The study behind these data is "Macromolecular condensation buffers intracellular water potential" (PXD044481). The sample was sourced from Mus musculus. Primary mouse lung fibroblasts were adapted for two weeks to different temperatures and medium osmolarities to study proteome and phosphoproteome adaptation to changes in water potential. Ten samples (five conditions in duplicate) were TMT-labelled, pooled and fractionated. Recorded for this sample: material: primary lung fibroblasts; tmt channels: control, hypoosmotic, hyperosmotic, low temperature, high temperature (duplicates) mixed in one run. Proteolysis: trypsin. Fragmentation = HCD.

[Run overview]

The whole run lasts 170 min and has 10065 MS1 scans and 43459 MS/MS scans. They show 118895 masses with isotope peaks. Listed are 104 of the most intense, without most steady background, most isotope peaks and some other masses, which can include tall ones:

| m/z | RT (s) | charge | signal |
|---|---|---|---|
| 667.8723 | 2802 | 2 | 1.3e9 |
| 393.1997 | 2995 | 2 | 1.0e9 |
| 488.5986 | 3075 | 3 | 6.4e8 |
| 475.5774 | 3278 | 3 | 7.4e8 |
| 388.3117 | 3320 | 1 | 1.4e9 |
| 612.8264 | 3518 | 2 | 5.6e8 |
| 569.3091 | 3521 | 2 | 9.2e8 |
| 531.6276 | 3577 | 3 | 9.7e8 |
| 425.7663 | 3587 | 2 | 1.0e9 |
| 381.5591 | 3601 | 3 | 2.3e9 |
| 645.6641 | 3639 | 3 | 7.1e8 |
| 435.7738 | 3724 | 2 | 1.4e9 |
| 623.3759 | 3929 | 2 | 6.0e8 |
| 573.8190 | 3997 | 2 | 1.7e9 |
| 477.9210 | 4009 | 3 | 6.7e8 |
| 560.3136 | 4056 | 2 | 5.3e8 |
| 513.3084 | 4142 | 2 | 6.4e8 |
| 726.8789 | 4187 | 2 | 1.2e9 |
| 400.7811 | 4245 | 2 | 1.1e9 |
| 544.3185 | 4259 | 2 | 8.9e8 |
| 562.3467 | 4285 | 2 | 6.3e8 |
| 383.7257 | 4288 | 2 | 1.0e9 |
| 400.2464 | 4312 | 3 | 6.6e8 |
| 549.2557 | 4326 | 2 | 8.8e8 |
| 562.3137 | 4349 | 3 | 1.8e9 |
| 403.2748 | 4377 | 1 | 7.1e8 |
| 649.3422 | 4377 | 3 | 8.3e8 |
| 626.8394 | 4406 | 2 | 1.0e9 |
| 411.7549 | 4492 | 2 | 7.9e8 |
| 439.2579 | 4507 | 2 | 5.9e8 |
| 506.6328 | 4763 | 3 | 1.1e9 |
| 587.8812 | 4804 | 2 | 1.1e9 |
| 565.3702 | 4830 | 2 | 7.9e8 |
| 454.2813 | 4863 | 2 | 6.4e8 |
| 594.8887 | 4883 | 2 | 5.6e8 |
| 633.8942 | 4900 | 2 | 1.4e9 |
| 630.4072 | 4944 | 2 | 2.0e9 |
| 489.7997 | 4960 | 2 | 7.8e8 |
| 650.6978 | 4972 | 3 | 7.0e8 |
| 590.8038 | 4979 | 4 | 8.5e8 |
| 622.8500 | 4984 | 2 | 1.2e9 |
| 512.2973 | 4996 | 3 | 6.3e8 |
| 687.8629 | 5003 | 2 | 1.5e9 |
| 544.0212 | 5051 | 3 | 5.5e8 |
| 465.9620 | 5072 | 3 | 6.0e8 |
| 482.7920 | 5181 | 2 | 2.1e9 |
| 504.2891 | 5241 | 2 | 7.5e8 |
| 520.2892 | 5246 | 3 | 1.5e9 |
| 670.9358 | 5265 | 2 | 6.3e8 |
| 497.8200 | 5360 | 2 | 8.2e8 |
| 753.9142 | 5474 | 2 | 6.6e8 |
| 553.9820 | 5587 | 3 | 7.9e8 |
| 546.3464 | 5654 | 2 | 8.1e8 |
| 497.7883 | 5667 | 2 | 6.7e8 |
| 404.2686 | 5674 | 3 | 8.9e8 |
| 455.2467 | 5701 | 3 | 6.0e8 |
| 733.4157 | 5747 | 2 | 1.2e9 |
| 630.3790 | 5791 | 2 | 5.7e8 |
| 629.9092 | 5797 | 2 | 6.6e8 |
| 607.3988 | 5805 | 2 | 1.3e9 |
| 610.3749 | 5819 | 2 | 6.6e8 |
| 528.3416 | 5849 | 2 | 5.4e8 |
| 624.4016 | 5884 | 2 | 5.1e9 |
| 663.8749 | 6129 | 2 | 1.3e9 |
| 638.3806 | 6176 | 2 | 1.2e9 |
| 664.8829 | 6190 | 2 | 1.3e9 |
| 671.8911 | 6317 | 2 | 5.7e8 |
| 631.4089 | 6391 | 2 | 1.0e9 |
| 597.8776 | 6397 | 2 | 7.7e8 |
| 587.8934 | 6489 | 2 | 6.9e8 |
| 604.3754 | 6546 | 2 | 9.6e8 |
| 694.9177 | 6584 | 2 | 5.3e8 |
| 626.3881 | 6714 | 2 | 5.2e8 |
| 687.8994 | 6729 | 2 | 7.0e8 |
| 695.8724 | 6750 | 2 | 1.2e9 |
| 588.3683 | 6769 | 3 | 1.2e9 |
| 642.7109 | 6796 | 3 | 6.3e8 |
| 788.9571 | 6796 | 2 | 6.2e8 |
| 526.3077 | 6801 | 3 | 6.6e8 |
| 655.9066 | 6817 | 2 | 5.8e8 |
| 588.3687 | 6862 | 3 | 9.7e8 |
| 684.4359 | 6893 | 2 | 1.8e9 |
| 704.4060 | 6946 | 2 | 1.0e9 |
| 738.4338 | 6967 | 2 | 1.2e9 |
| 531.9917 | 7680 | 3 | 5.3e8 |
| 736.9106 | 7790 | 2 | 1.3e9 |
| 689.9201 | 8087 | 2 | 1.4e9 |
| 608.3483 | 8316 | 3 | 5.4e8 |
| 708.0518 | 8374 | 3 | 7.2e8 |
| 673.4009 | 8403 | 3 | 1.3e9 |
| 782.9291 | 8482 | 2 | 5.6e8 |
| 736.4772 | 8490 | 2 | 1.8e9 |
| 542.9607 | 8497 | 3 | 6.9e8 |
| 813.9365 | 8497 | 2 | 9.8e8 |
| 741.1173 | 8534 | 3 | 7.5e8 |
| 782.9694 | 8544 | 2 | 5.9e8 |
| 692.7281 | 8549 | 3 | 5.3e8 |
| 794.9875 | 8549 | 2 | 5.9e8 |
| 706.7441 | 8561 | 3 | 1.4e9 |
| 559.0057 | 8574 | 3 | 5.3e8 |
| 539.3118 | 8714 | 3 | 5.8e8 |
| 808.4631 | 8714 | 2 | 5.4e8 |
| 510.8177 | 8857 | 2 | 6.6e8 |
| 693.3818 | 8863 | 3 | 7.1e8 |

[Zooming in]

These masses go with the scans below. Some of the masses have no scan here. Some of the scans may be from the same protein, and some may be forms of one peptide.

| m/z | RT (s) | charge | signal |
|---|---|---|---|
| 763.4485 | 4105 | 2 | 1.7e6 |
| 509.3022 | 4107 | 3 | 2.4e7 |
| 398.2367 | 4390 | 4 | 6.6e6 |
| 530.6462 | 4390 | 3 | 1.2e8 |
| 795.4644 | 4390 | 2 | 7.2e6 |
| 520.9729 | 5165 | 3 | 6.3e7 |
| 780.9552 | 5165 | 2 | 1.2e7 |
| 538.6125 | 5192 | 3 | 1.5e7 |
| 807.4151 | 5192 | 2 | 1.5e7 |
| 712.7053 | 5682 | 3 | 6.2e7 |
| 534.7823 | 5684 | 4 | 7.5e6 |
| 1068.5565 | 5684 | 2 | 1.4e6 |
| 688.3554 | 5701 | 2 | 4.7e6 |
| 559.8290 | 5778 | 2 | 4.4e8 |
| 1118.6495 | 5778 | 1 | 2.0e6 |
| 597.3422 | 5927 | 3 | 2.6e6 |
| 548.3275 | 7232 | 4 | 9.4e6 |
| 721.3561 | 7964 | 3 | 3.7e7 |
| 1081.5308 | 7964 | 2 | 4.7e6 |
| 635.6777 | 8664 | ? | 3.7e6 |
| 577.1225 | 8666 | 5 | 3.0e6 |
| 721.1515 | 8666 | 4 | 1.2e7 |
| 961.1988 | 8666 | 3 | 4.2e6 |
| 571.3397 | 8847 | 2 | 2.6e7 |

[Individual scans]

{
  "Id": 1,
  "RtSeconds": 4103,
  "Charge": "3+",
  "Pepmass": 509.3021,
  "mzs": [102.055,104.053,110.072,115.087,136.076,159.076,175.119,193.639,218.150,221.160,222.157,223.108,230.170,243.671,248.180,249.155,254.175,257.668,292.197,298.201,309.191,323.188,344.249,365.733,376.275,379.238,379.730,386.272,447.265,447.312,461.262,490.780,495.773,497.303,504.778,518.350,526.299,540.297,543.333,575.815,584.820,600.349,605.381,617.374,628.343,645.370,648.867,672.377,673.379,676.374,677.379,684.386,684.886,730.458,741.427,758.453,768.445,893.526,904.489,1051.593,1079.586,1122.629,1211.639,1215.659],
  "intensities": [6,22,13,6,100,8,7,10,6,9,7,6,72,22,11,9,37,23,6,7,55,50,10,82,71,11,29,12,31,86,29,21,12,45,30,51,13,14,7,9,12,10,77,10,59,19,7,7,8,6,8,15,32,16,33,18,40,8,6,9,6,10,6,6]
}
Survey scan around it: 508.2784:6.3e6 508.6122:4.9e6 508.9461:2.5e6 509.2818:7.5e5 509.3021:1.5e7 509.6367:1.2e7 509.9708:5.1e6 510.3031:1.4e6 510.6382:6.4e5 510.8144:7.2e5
Candidates:
  (+229.16)-RQMIYSAAK(+229.16) - 99%
Source protein: Protein PRRC1 (Prrc1, Q3UPH1)
Assignments: 376.275 y1, 447.312 y2, 518.350 y3, 605.381 y4, 768.445 y5, 386.272 b1, 193.639 b1 2+, 257.668 b2 2+, 645.370 b3, 323.188 b3 2+, 758.453 b4, 379.730 b4 2+, 461.262 b5 2+, 504.778 b6 2+, 1079.586 b7, 540.297 b7 2+, 575.815 b8 2+, 497.303 b2-NH3, 249.155 b2-NH3 2+, 628.343 b3-NH3, 741.427 b4-NH3, 904.489 b5-NH3, 495.773 b6-H2O 2+, 617.374 a3, 730.458 a4, 1051.593 a7, 159.076 internal-SA, 104.053 imm. M, 136.076 imm. Y, 230.170 whole tag

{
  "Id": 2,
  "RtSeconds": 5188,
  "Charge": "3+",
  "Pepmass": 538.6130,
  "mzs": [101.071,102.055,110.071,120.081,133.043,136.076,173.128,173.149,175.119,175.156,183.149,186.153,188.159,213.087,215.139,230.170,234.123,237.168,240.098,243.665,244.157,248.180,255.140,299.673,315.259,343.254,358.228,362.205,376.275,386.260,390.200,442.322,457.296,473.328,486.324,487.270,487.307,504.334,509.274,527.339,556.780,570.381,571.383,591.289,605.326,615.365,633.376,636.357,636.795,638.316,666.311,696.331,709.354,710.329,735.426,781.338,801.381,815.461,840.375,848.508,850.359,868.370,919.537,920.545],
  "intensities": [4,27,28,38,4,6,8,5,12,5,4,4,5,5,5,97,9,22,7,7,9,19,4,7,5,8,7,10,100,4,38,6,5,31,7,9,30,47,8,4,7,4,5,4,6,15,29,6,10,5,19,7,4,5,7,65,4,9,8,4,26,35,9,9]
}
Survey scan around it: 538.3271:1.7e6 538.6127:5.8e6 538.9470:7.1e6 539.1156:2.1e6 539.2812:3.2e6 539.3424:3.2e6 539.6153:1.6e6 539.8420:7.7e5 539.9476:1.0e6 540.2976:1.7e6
Candidates:
  (+229.16)-C(+57.02)FEDSLEQK(+229.16) - 99%
Source protein: Reticulon-4 (Rtn4, Q99P72)
Assignments: 376.275 y1, 504.334 y2, 633.376 y3, 390.200 b1, 666.311 b3, 781.338 b4, 868.370 b5, 486.324 y2-H2O, 487.307 y2-NH3, 244.157 y2-NH3 2+, 615.365 y3-H2O, 850.359 b5-H2O, 362.205 a1, 509.274 a2, 638.316 a3, 840.375 a5, 101.071 imm. Q, 102.055 imm. E, 120.081 imm. F, 133.043 imm. C(cam), 230.170 whole tag

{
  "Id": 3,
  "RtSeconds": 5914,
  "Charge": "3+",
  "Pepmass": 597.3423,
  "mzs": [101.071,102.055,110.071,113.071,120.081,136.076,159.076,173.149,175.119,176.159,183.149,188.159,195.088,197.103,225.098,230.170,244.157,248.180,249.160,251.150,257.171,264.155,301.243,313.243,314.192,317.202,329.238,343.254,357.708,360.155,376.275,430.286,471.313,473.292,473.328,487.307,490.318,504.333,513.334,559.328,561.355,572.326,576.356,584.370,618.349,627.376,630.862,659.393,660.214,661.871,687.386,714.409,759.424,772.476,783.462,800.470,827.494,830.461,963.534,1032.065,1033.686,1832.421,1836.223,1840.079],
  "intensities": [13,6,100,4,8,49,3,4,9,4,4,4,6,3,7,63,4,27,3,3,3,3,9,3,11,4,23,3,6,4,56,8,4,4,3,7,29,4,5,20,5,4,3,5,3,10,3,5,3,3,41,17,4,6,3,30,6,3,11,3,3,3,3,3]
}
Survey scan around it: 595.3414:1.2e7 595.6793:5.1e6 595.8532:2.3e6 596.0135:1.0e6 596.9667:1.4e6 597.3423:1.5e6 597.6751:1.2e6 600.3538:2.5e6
Candidates:
  (+229.16)-SLEQLYLSHNK(+229.16) - 99%
Source protein: Volume-regulated anion channel subunit LRRC8E (Lrrc8e, Q66JT1)
Assignments: 376.275 y1, 490.318 y2, 627.376 y3, 314.192 y3 2+, 714.409 y4, 357.708 y4 2+, 827.494 y5, 317.202 b1, 430.286 b2, 559.328 b3, 687.386 b4, 800.470 b5, 963.534 b6, 473.292 y2-NH3, 659.393 a4, 772.476 a5, 197.103 internal-SH-CO, 225.098 internal-SH, 101.071 imm. Q, 102.055 imm. E, 110.071 imm. H, 136.076 imm. Y, 230.170 whole tag

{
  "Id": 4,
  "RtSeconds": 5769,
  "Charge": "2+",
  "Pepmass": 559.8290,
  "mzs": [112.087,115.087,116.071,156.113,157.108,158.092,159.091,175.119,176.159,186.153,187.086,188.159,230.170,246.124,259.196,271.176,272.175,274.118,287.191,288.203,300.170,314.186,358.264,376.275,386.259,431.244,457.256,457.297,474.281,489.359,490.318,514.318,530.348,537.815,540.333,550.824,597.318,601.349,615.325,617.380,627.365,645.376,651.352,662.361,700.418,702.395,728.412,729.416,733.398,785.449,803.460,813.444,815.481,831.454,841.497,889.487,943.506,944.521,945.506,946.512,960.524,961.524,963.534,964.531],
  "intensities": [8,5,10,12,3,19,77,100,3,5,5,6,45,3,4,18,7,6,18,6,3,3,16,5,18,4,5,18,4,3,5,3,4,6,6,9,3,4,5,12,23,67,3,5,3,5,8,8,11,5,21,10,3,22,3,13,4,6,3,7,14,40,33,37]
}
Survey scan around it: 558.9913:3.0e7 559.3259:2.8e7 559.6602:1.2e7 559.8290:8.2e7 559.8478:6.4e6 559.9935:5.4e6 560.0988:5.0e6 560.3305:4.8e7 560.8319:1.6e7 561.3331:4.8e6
Candidates:
  (+229.16)-GVATSWLR - 98%
Source protein: NADPH--cytochrome P450 reductase (Por, P37040)
Assignments: 175.119 y1, 288.203 y2, 474.281 y3, 662.361 y5, 733.398 y6, 287.191 b1, 386.259 b2, 457.297 b3, 645.376 b5, 831.454 b6, 157.108 y1-H2O, 158.092 y1-NH3, 271.176 y2-NH3, 457.256 y3-NH3, 540.333 b4-H2O, 627.365 b5-H2O, 813.444 b6-H2O, 259.196 a1, 358.264 a2, 617.380 a5, 803.460 a6, 550.824 p-H2O 2+, 246.124 internal-SW-CO, 272.175 internal-WL-CO, 274.118 internal-SW, 300.170 internal-WL, 112.087 imm. R-NH3, 159.091 imm. W, 230.170 whole tag

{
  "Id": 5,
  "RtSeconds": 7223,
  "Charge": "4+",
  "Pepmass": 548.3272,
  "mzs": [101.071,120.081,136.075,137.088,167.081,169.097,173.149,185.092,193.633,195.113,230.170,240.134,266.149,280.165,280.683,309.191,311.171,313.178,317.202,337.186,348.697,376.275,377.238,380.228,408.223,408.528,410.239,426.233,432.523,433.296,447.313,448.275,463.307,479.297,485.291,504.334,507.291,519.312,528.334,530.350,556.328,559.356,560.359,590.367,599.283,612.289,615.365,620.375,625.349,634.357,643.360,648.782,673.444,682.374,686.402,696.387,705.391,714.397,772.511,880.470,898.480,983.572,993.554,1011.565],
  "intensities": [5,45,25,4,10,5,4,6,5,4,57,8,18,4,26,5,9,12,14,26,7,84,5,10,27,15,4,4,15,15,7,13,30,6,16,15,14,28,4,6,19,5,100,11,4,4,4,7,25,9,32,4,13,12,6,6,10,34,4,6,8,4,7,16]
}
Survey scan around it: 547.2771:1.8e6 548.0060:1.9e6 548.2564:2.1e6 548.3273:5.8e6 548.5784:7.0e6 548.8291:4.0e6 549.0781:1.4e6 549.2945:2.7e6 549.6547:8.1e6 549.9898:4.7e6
Candidates:
  (+229.16)-SPAASAPSLPPAAAVLPSK(+229.16) - 99%
Source protein: Reticulon-4 (Rtn4, Q99P72)
Assignments: 376.275 y1, 463.307 y2, 560.359 y3, 280.683 y3 2+, 673.444 y4, 772.511 y5, 590.367 y10 2+, 317.202 b1, 485.291 b3, 556.328 b4, 643.360 b5, 714.397 b6, 898.480 b8, 1011.565 b9, 625.349 b5-H2O, 696.387 b6-H2O, 880.470 b8-H2O, 993.554 b9-H2O, 528.334 a4, 615.365 a5, 686.402 a6, 983.572 a9, 167.081 internal-PS-H2O, 169.097 internal-PA, 185.092 internal-PS, 195.113 internal-PP, 240.134 internal-PAA, 266.149 internal-PPA, 311.171 internal-PAAA, 337.186 internal-PPAA, 408.223 internal-PPAAA, 410.239 internal-PAAAV, 507.291 internal-PPAAAV, 230.170 whole tag

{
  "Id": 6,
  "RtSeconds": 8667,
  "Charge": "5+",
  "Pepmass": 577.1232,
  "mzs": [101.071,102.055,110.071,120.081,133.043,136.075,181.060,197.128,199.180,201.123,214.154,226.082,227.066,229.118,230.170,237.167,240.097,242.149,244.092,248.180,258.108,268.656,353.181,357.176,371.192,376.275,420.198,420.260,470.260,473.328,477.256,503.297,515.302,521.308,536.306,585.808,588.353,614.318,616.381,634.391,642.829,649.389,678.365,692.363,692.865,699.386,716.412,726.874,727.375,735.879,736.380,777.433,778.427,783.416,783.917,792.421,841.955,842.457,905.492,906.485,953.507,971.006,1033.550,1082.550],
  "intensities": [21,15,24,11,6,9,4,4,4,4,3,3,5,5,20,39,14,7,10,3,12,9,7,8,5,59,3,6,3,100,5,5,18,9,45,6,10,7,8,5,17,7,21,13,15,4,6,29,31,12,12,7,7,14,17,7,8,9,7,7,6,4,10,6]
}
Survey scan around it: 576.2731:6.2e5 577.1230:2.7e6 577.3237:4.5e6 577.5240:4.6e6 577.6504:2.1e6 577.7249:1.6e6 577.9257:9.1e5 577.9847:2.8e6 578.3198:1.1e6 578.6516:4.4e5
Candidates:
  (+229.16)-IGDYVQQHGGVSLVEQLLQDPK(+229.16) - 99%
Source protein: Histidine--tRNA ligase, cytoplasmic (Hars1, Q61035)
Assignments: 376.275 y1, 473.328 y2, 237.167 y2 2+, 588.353 y3, 716.412 y4, 515.302 b3, 678.365 b4, 777.433 b5, 905.492 b6, 1033.550 b7, 585.808 b8 2+, 614.318 b9 2+, 642.829 b10 2+, 692.363 b11 2+, 735.879 b12 2+, 792.421 b13 2+, 841.955 b14 2+, 906.485 b15 2+, 699.386 y4-NH3, 726.874 b12-H2O 2+, 783.416 b13-H2O 2+, 201.123 internal-SL, 214.154 internal-QL-CO, 229.118 internal-VE, 240.097 internal-EQ-H2O, 242.149 internal-QL, 244.092 internal-QD, 258.108 internal-EQ, 353.181 internal-EQL-H2O, 357.176 internal-VEQ, 371.192 internal-EQL, 470.260 internal-LVEQ, 101.071 imm. Q, 102.055 imm. E, 110.071 imm. H, 136.075 imm. Y, 230.170 whole tag, 692.865 b11 2+ 13C, 727.375 b12-H2O 2+ 13C, 736.380 b12 2+ 13C, 783.917 b13-H2O 2+ 13C, 842.457 b14 2+ 13C

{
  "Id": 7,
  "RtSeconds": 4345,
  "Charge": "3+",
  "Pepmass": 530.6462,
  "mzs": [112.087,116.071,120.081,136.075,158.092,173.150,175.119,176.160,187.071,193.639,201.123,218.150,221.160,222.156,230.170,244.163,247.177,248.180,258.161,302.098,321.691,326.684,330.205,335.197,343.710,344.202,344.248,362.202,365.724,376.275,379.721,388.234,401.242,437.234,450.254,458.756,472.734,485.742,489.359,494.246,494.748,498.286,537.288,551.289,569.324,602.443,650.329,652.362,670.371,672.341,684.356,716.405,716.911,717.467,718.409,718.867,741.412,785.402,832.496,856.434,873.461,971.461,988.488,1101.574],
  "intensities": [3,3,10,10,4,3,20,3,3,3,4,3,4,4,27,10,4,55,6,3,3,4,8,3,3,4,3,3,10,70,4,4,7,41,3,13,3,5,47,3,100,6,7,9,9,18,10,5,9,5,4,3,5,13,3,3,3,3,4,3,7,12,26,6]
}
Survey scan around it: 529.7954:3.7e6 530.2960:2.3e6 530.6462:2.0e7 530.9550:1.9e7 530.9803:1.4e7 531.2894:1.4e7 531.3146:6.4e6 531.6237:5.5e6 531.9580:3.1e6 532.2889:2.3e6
Candidates:
  (+229.16)-REATADDLIK(+229.16) - 99%
Source protein: DNA damage-binding protein 1 (Ddb1, Q3U1J4)
Assignments: 376.275 y1, 489.359 y2, 602.443 y3, 717.467 y4, 832.496 y5, 193.639 b1 2+, 258.161 b2 2+, 344.202 b4 2+, 379.721 b5 2+, 873.461 b6, 437.234 b6 2+, 988.488 b7, 494.748 b7 2+, 1101.574 b8, 551.289 b8 2+, 498.286 b2-NH3, 569.324 b3-NH3, 670.371 b4-NH3, 335.197 b4-H2O 2+, 741.412 b5-NH3, 856.434 b6-NH3, 971.461 b7-NH3, 485.742 b7-H2O 2+, 187.071 internal-AD, 302.098 internal-ADD, 112.087 imm. R-NH3, 230.170 whole tag

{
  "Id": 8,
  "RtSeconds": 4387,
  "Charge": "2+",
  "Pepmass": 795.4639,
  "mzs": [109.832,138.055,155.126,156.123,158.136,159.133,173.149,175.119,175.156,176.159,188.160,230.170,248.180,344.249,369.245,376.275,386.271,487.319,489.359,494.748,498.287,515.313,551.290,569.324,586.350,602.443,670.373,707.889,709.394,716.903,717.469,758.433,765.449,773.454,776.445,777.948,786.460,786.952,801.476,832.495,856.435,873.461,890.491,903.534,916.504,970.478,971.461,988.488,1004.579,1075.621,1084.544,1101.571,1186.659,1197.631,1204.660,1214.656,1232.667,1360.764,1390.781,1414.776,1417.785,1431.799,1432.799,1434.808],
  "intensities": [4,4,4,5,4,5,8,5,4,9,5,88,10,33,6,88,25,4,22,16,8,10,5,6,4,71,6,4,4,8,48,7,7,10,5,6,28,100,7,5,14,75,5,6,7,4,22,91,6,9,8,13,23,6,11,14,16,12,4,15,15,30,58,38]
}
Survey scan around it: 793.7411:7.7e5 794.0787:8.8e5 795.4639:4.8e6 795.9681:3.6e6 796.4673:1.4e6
The same neutral mass as scan 7, in a different charge state. Shared peaks include that scan's b7 2+, b8, b8 2+, y1, y2, y3, y4 and y5.
Candidates:
  (+229.16)-REATADDLIK(+229.16) - 99%
Source protein: DNA damage-binding protein 1 (Ddb1, Q3U1J4)
Assignments: 376.275 y1, 489.359 y2, 602.443 y3, 717.469 y4, 832.495 y5, 903.534 y6, 1004.579 y7, 1075.621 y8, 1204.660 y9, 386.271 b1, 515.313 b2, 586.350 b3, 758.433 b5, 873.461 b6, 988.488 b7, 494.748 b7 2+, 1101.571 b8, 551.290 b8 2+, 1214.656 b9, 1186.659 y9-H2O, 498.287 b2-NH3, 569.324 b3-NH3, 670.373 b4-NH3, 856.435 b6-NH3, 970.478 b7-H2O, 971.461 b7-NH3, 1084.544 b8-NH3, 1197.631 b9-NH3, 487.319 a2, 786.460 p-H2O 2+, 786.952 p-NH3 2+, 230.170 whole tag

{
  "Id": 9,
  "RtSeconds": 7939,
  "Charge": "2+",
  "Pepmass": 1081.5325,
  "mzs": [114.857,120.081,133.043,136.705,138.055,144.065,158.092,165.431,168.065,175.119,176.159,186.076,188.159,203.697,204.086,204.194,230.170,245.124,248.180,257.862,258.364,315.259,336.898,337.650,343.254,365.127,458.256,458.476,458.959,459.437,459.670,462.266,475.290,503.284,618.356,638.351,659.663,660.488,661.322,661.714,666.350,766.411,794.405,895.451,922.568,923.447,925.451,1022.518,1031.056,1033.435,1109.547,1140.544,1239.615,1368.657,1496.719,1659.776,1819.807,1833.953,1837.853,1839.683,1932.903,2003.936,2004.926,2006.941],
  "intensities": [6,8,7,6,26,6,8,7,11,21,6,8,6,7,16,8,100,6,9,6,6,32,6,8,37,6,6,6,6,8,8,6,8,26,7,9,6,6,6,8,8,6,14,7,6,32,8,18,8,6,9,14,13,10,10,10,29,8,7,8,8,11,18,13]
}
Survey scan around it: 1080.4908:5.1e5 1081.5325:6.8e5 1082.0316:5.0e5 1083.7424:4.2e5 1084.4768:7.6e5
Candidates:
  (+229.16)-IC(+57.02)YQEVSQC(+57.02)FGVLSSR - 99%
Source protein: DNA damage-binding protein 1 (Ddb1, Q3U1J4)
Assignments: 175.119 y1, 462.266 y4, 618.356 y6, 925.451 y8, 1140.544 y10, 1239.615 y11, 1368.657 y12, 1496.719 y13, 1659.776 y14, 1819.807 y15, 343.254 b1, 503.284 b2, 666.350 b3, 794.405 b4, 923.447 b5, 1022.518 b6, 1109.547 b7, 158.092 y1-NH3, 245.124 y2-NH3, 315.259 a1, 475.290 a2, 638.351 a3, 766.411 a4, 895.451 a5, 365.127 internal-C(+57.02)FG, 120.081 imm. F, 133.043 imm. C(cam), 230.170 whole tag

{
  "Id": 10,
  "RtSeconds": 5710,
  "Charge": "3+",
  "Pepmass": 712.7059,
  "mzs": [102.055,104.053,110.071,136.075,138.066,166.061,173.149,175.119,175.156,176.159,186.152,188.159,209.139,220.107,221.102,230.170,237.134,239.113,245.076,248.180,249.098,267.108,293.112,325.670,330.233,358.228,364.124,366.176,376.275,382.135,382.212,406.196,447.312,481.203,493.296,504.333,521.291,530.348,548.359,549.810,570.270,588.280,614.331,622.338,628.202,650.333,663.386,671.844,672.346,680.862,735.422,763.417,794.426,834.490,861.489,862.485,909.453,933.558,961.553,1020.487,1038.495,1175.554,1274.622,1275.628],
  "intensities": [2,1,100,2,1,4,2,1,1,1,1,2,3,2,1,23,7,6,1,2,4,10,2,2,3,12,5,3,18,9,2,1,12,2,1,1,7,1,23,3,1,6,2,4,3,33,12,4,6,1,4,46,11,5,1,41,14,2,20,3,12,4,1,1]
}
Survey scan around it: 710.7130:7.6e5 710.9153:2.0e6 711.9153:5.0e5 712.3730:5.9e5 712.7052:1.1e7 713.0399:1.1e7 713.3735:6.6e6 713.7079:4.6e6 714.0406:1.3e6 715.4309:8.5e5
Candidates:
  (+229.16)-QYELVVHEDMDTAK(+229.16) - 99%
Source protein: NADPH--cytochrome P450 reductase (Por, P37040)
Assignments: 376.275 y1, 447.312 y2, 548.359 y3, 663.386 y4, 794.426 y5, 909.453 y6, 1038.495 y7, 1175.554 y8, 588.280 y8 2+, 1274.622 y9, 358.228 b1, 521.291 b2, 650.333 b3, 763.417 b4, 862.485 b5, 961.553 b6, 549.810 b7 2+, 614.331 b8 2+, 671.844 b9 2+, 530.348 y3-H2O, 1020.487 y7-H2O, 330.233 a1, 493.296 a2, 622.338 a3, 735.422 a4, 834.490 a5, 933.558 a6, 209.139 internal-VH-CO, 237.134 internal-VH, 239.113 internal-HE-CO, 245.076 internal-ED, 249.098 internal-HE-H2O, 267.108 internal-HE, 293.112 internal-YE, 364.124 internal-HED-H2O, 366.176 internal-VHE, 382.135 internal-HED, 406.196 internal-YEL, 481.203 internal-VHED, 102.055 imm. E, 104.053 imm. M, 110.071 imm. H, 136.075 imm. Y, 230.170 whole tag, 672.346 b9 2+ 13C, 1275.628 y9 13C

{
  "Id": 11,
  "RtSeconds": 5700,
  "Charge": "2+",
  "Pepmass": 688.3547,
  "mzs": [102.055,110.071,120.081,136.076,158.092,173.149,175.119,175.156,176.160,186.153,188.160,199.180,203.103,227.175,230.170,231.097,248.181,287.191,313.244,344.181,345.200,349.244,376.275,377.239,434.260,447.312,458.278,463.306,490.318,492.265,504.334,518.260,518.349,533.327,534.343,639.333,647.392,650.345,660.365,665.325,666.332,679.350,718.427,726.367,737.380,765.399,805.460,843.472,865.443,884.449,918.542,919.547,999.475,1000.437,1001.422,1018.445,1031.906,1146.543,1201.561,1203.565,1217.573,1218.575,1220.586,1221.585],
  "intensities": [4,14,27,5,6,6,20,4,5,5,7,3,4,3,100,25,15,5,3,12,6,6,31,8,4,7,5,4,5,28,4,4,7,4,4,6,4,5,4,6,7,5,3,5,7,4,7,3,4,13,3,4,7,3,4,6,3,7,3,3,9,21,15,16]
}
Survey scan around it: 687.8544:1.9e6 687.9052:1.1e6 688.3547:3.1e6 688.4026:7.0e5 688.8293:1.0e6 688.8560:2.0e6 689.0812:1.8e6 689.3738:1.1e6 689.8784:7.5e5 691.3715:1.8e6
Candidates:
  (+229.16)-FDFSC(+57.02)NK(+229.16) - 99%
Source protein: Leucine-rich repeat and calponin homology domain-containing protein 1 (Lrch1, P62046)
Assignments: 376.275 y1, 490.318 y2, 650.345 y3, 737.380 y4, 884.449 y5, 999.475 y6, 377.239 b1, 492.265 b2, 639.333 b3, 726.367 b4, 1000.437 b6, 349.244 a1, 679.350 p-H2O 2+, 120.081 imm. F, 230.170 whole tag

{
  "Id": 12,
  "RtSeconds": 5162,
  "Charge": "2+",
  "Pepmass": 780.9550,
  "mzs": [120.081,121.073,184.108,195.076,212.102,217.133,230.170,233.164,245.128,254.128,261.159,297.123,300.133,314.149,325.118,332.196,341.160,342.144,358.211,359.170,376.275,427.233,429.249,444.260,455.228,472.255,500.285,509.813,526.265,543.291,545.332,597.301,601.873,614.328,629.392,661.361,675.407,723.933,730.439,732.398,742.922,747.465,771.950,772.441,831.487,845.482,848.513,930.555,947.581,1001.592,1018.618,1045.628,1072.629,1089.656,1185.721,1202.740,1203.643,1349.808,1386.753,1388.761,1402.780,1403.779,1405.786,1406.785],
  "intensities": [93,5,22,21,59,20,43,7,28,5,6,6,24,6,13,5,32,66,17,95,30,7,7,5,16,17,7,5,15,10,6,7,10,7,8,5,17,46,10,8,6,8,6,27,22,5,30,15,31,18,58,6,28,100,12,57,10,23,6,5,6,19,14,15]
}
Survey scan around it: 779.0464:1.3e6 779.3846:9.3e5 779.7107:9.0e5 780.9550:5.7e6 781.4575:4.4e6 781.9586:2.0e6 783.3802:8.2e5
Candidates:
  NPFLAAVTTNRK(+229.16) - 99%
Source protein: NADPH--cytochrome P450 reductase (Por, P37040)
Assignments: 376.275 y1, 747.465 y4, 848.513 y5, 947.581 y6, 1018.618 y7, 509.813 y7 2+, 1089.656 y8, 545.332 y8 2+, 1202.740 y9, 601.873 y9 2+, 1349.808 y10, 675.407 y10 2+, 723.933 y11 2+, 212.102 b2, 359.170 b3, 472.255 b4, 543.291 b5, 614.328 b6, 629.392 y3-NH3, 730.439 y4-NH3, 831.487 y5-NH3, 930.555 y6-NH3, 1001.592 y7-NH3, 1072.629 y8-NH3, 1185.721 y9-NH3, 195.076 b2-NH3, 341.160 b3-H2O, 342.144 b3-NH3, 455.228 b4-NH3, 526.265 b5-NH3, 597.301 b6-NH3, 184.108 a2, 444.260 a4, 771.950 p-H2O 2+, 772.441 p-NH3 2+, 217.133 internal-PF-CO, 233.164 internal-FL-CO, 245.128 internal-PF, 261.159 internal-FL, 332.196 internal-FLA, 358.211 internal-PFL, 429.249 internal-PFLA, 500.285 internal-PFLAA, 120.081 imm. F, 230.170 whole tag

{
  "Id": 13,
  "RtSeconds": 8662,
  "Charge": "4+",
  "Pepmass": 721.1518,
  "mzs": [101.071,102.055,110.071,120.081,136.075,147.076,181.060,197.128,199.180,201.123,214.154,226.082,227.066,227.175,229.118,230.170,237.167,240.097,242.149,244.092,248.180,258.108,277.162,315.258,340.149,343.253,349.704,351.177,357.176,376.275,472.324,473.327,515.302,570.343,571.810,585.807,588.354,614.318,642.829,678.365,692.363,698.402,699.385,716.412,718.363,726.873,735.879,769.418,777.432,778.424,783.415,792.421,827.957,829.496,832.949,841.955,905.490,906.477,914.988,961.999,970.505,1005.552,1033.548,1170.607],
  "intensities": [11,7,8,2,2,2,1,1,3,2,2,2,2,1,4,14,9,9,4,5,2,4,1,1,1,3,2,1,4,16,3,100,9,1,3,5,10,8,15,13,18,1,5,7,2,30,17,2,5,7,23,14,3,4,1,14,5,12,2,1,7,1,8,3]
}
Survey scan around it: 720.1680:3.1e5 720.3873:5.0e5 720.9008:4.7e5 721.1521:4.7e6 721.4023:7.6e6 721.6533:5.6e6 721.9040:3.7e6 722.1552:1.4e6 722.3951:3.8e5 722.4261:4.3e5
Same neutral mass as scan 6, at another charge and at about the same time. Shared peaks include scan 6's b13 2+, b14 2+, b15 2+, y1, y2, y2 2+, y3 and y4.
Candidates:
  (+229.16)-IGDYVQQHGGVSLVEQLLQDPK(+229.16) - 99%
Source protein: Histidine--tRNA ligase, cytoplasmic (Hars1, Q61035)
Assignments: 376.275 y1, 473.327 y2, 237.167 y2 2+, 588.354 y3, 716.412 y4, 829.496 y5, 343.253 b1, 515.302 b3, 678.365 b4, 777.432 b5, 905.490 b6, 1033.548 b7, 1170.607 b8, 585.807 b8 2+, 614.318 b9 2+, 642.829 b10 2+, 692.363 b11 2+, 735.879 b12 2+, 792.421 b13 2+, 841.955 b14 2+, 906.477 b15 2+, 970.505 b16 2+, 570.343 y3-H2O, 698.402 y4-H2O, 699.385 y4-NH3, 349.704 y4-H2O 2+, 726.873 b12-H2O 2+, 783.415 b13-H2O 2+, 832.949 b14-H2O 2+, 961.999 b16-NH3 2+, 315.258 a1, 1005.552 a7, 199.180 internal-LL-CO, 201.123 internal-SL, 214.154 internal-QL-CO, 227.175 internal-LL, 229.118 internal-VE, 240.097 internal-EQ-H2O, 242.149 internal-QL, 244.092 internal-QD, 258.108 internal-EQ, 351.177 internal-HGGV, 357.176 internal-VEQ, 101.071 imm. Q, 102.055 imm. E, 110.071 imm. H, 136.075 imm. Y, 230.170 whole tag

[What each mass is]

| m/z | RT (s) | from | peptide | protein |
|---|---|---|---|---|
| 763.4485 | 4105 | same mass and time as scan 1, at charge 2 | (+229.16)-RQMIYSAAK(+229.16) | Prrc1 |
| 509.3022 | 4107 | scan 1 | (+229.16)-RQMIYSAAK(+229.16) | Prrc1 |
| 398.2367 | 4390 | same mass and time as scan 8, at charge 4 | (+229.16)-REATADDLIK(+229.16) | Ddb1 |
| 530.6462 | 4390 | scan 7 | (+229.16)-REATADDLIK(+229.16) | Ddb1 |
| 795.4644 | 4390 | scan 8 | (+229.16)-REATADDLIK(+229.16) | Ddb1 |
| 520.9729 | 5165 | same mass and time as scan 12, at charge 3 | NPFLAAVTTNRK(+229.16) | Por |
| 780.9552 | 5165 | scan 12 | NPFLAAVTTNRK(+229.16) | Por |
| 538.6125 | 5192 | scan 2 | (+229.16)-C(+57.02)FEDSLEQK(+229.16) | Rtn4 |
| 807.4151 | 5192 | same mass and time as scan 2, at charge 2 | (+229.16)-C(+57.02)FEDSLEQK(+229.16) | Rtn4 |
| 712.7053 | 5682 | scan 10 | (+229.16)-QYELVVHEDMDTAK(+229.16) | Por |
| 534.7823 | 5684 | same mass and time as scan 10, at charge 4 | (+229.16)-QYELVVHEDMDTAK(+229.16) | Por |
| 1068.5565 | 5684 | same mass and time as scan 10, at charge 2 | (+229.16)-QYELVVHEDMDTAK(+229.16) | Por |
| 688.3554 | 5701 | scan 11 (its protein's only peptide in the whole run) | (+229.16)-FDFSC(+57.02)NK(+229.16) | Lrch1 (rests on one peptide) |
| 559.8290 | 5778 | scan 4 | (+229.16)-GVATSWLR | Por |
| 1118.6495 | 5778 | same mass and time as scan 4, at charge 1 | (+229.16)-GVATSWLR | Por |
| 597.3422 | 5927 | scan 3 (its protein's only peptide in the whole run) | (+229.16)-SLEQLYLSHNK(+229.16) | Lrrc8e (rests on one peptide) |
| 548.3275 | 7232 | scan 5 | (+229.16)-SPAASAPSLPPAAAVLPSK(+229.16) | Rtn4 |
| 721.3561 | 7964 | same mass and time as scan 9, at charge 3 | (+229.16)-IC(+57.02)YQEVSQC(+57.02)FGVLSSR | Ddb1 |
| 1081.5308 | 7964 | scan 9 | (+229.16)-IC(+57.02)YQEVSQC(+57.02)FGVLSSR | Ddb1 |
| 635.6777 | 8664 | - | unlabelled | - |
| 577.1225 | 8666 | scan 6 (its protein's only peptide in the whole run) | (+229.16)-IGDYVQQHGGVSLVEQLLQDPK(+229.16) | Hars1 (rests on one peptide) |
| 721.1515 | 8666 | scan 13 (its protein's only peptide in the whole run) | (+229.16)-IGDYVQQHGGVSLVEQLLQDPK(+229.16) | Hars1 (rests on one peptide) |
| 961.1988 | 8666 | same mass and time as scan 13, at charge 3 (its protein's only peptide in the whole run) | (+229.16)-IGDYVQQHGGVSLVEQLLQDPK(+229.16) | Hars1 (rests on one peptide) |
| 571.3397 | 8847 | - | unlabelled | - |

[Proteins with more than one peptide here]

- Scans 2 and 5: 2 peptides of Reticulon-4 (Rtn4, Q99P72). These scans cover residues 109-127 and 404-412 of its 1162 residues.
- Scans 4, 10 and 12: 3 peptides of NADPH--cytochrome P450 reductase (Por, P37040). These scans cover residues 244-257, 280-291 and 488-495 of its 678 residues.
- Scans 7, 8 and 9: 2 peptides of DNA damage-binding protein 1 (Ddb1, Q3U1J4). These scans cover residues 724-739 and 1122-1131 of its 1140 residues.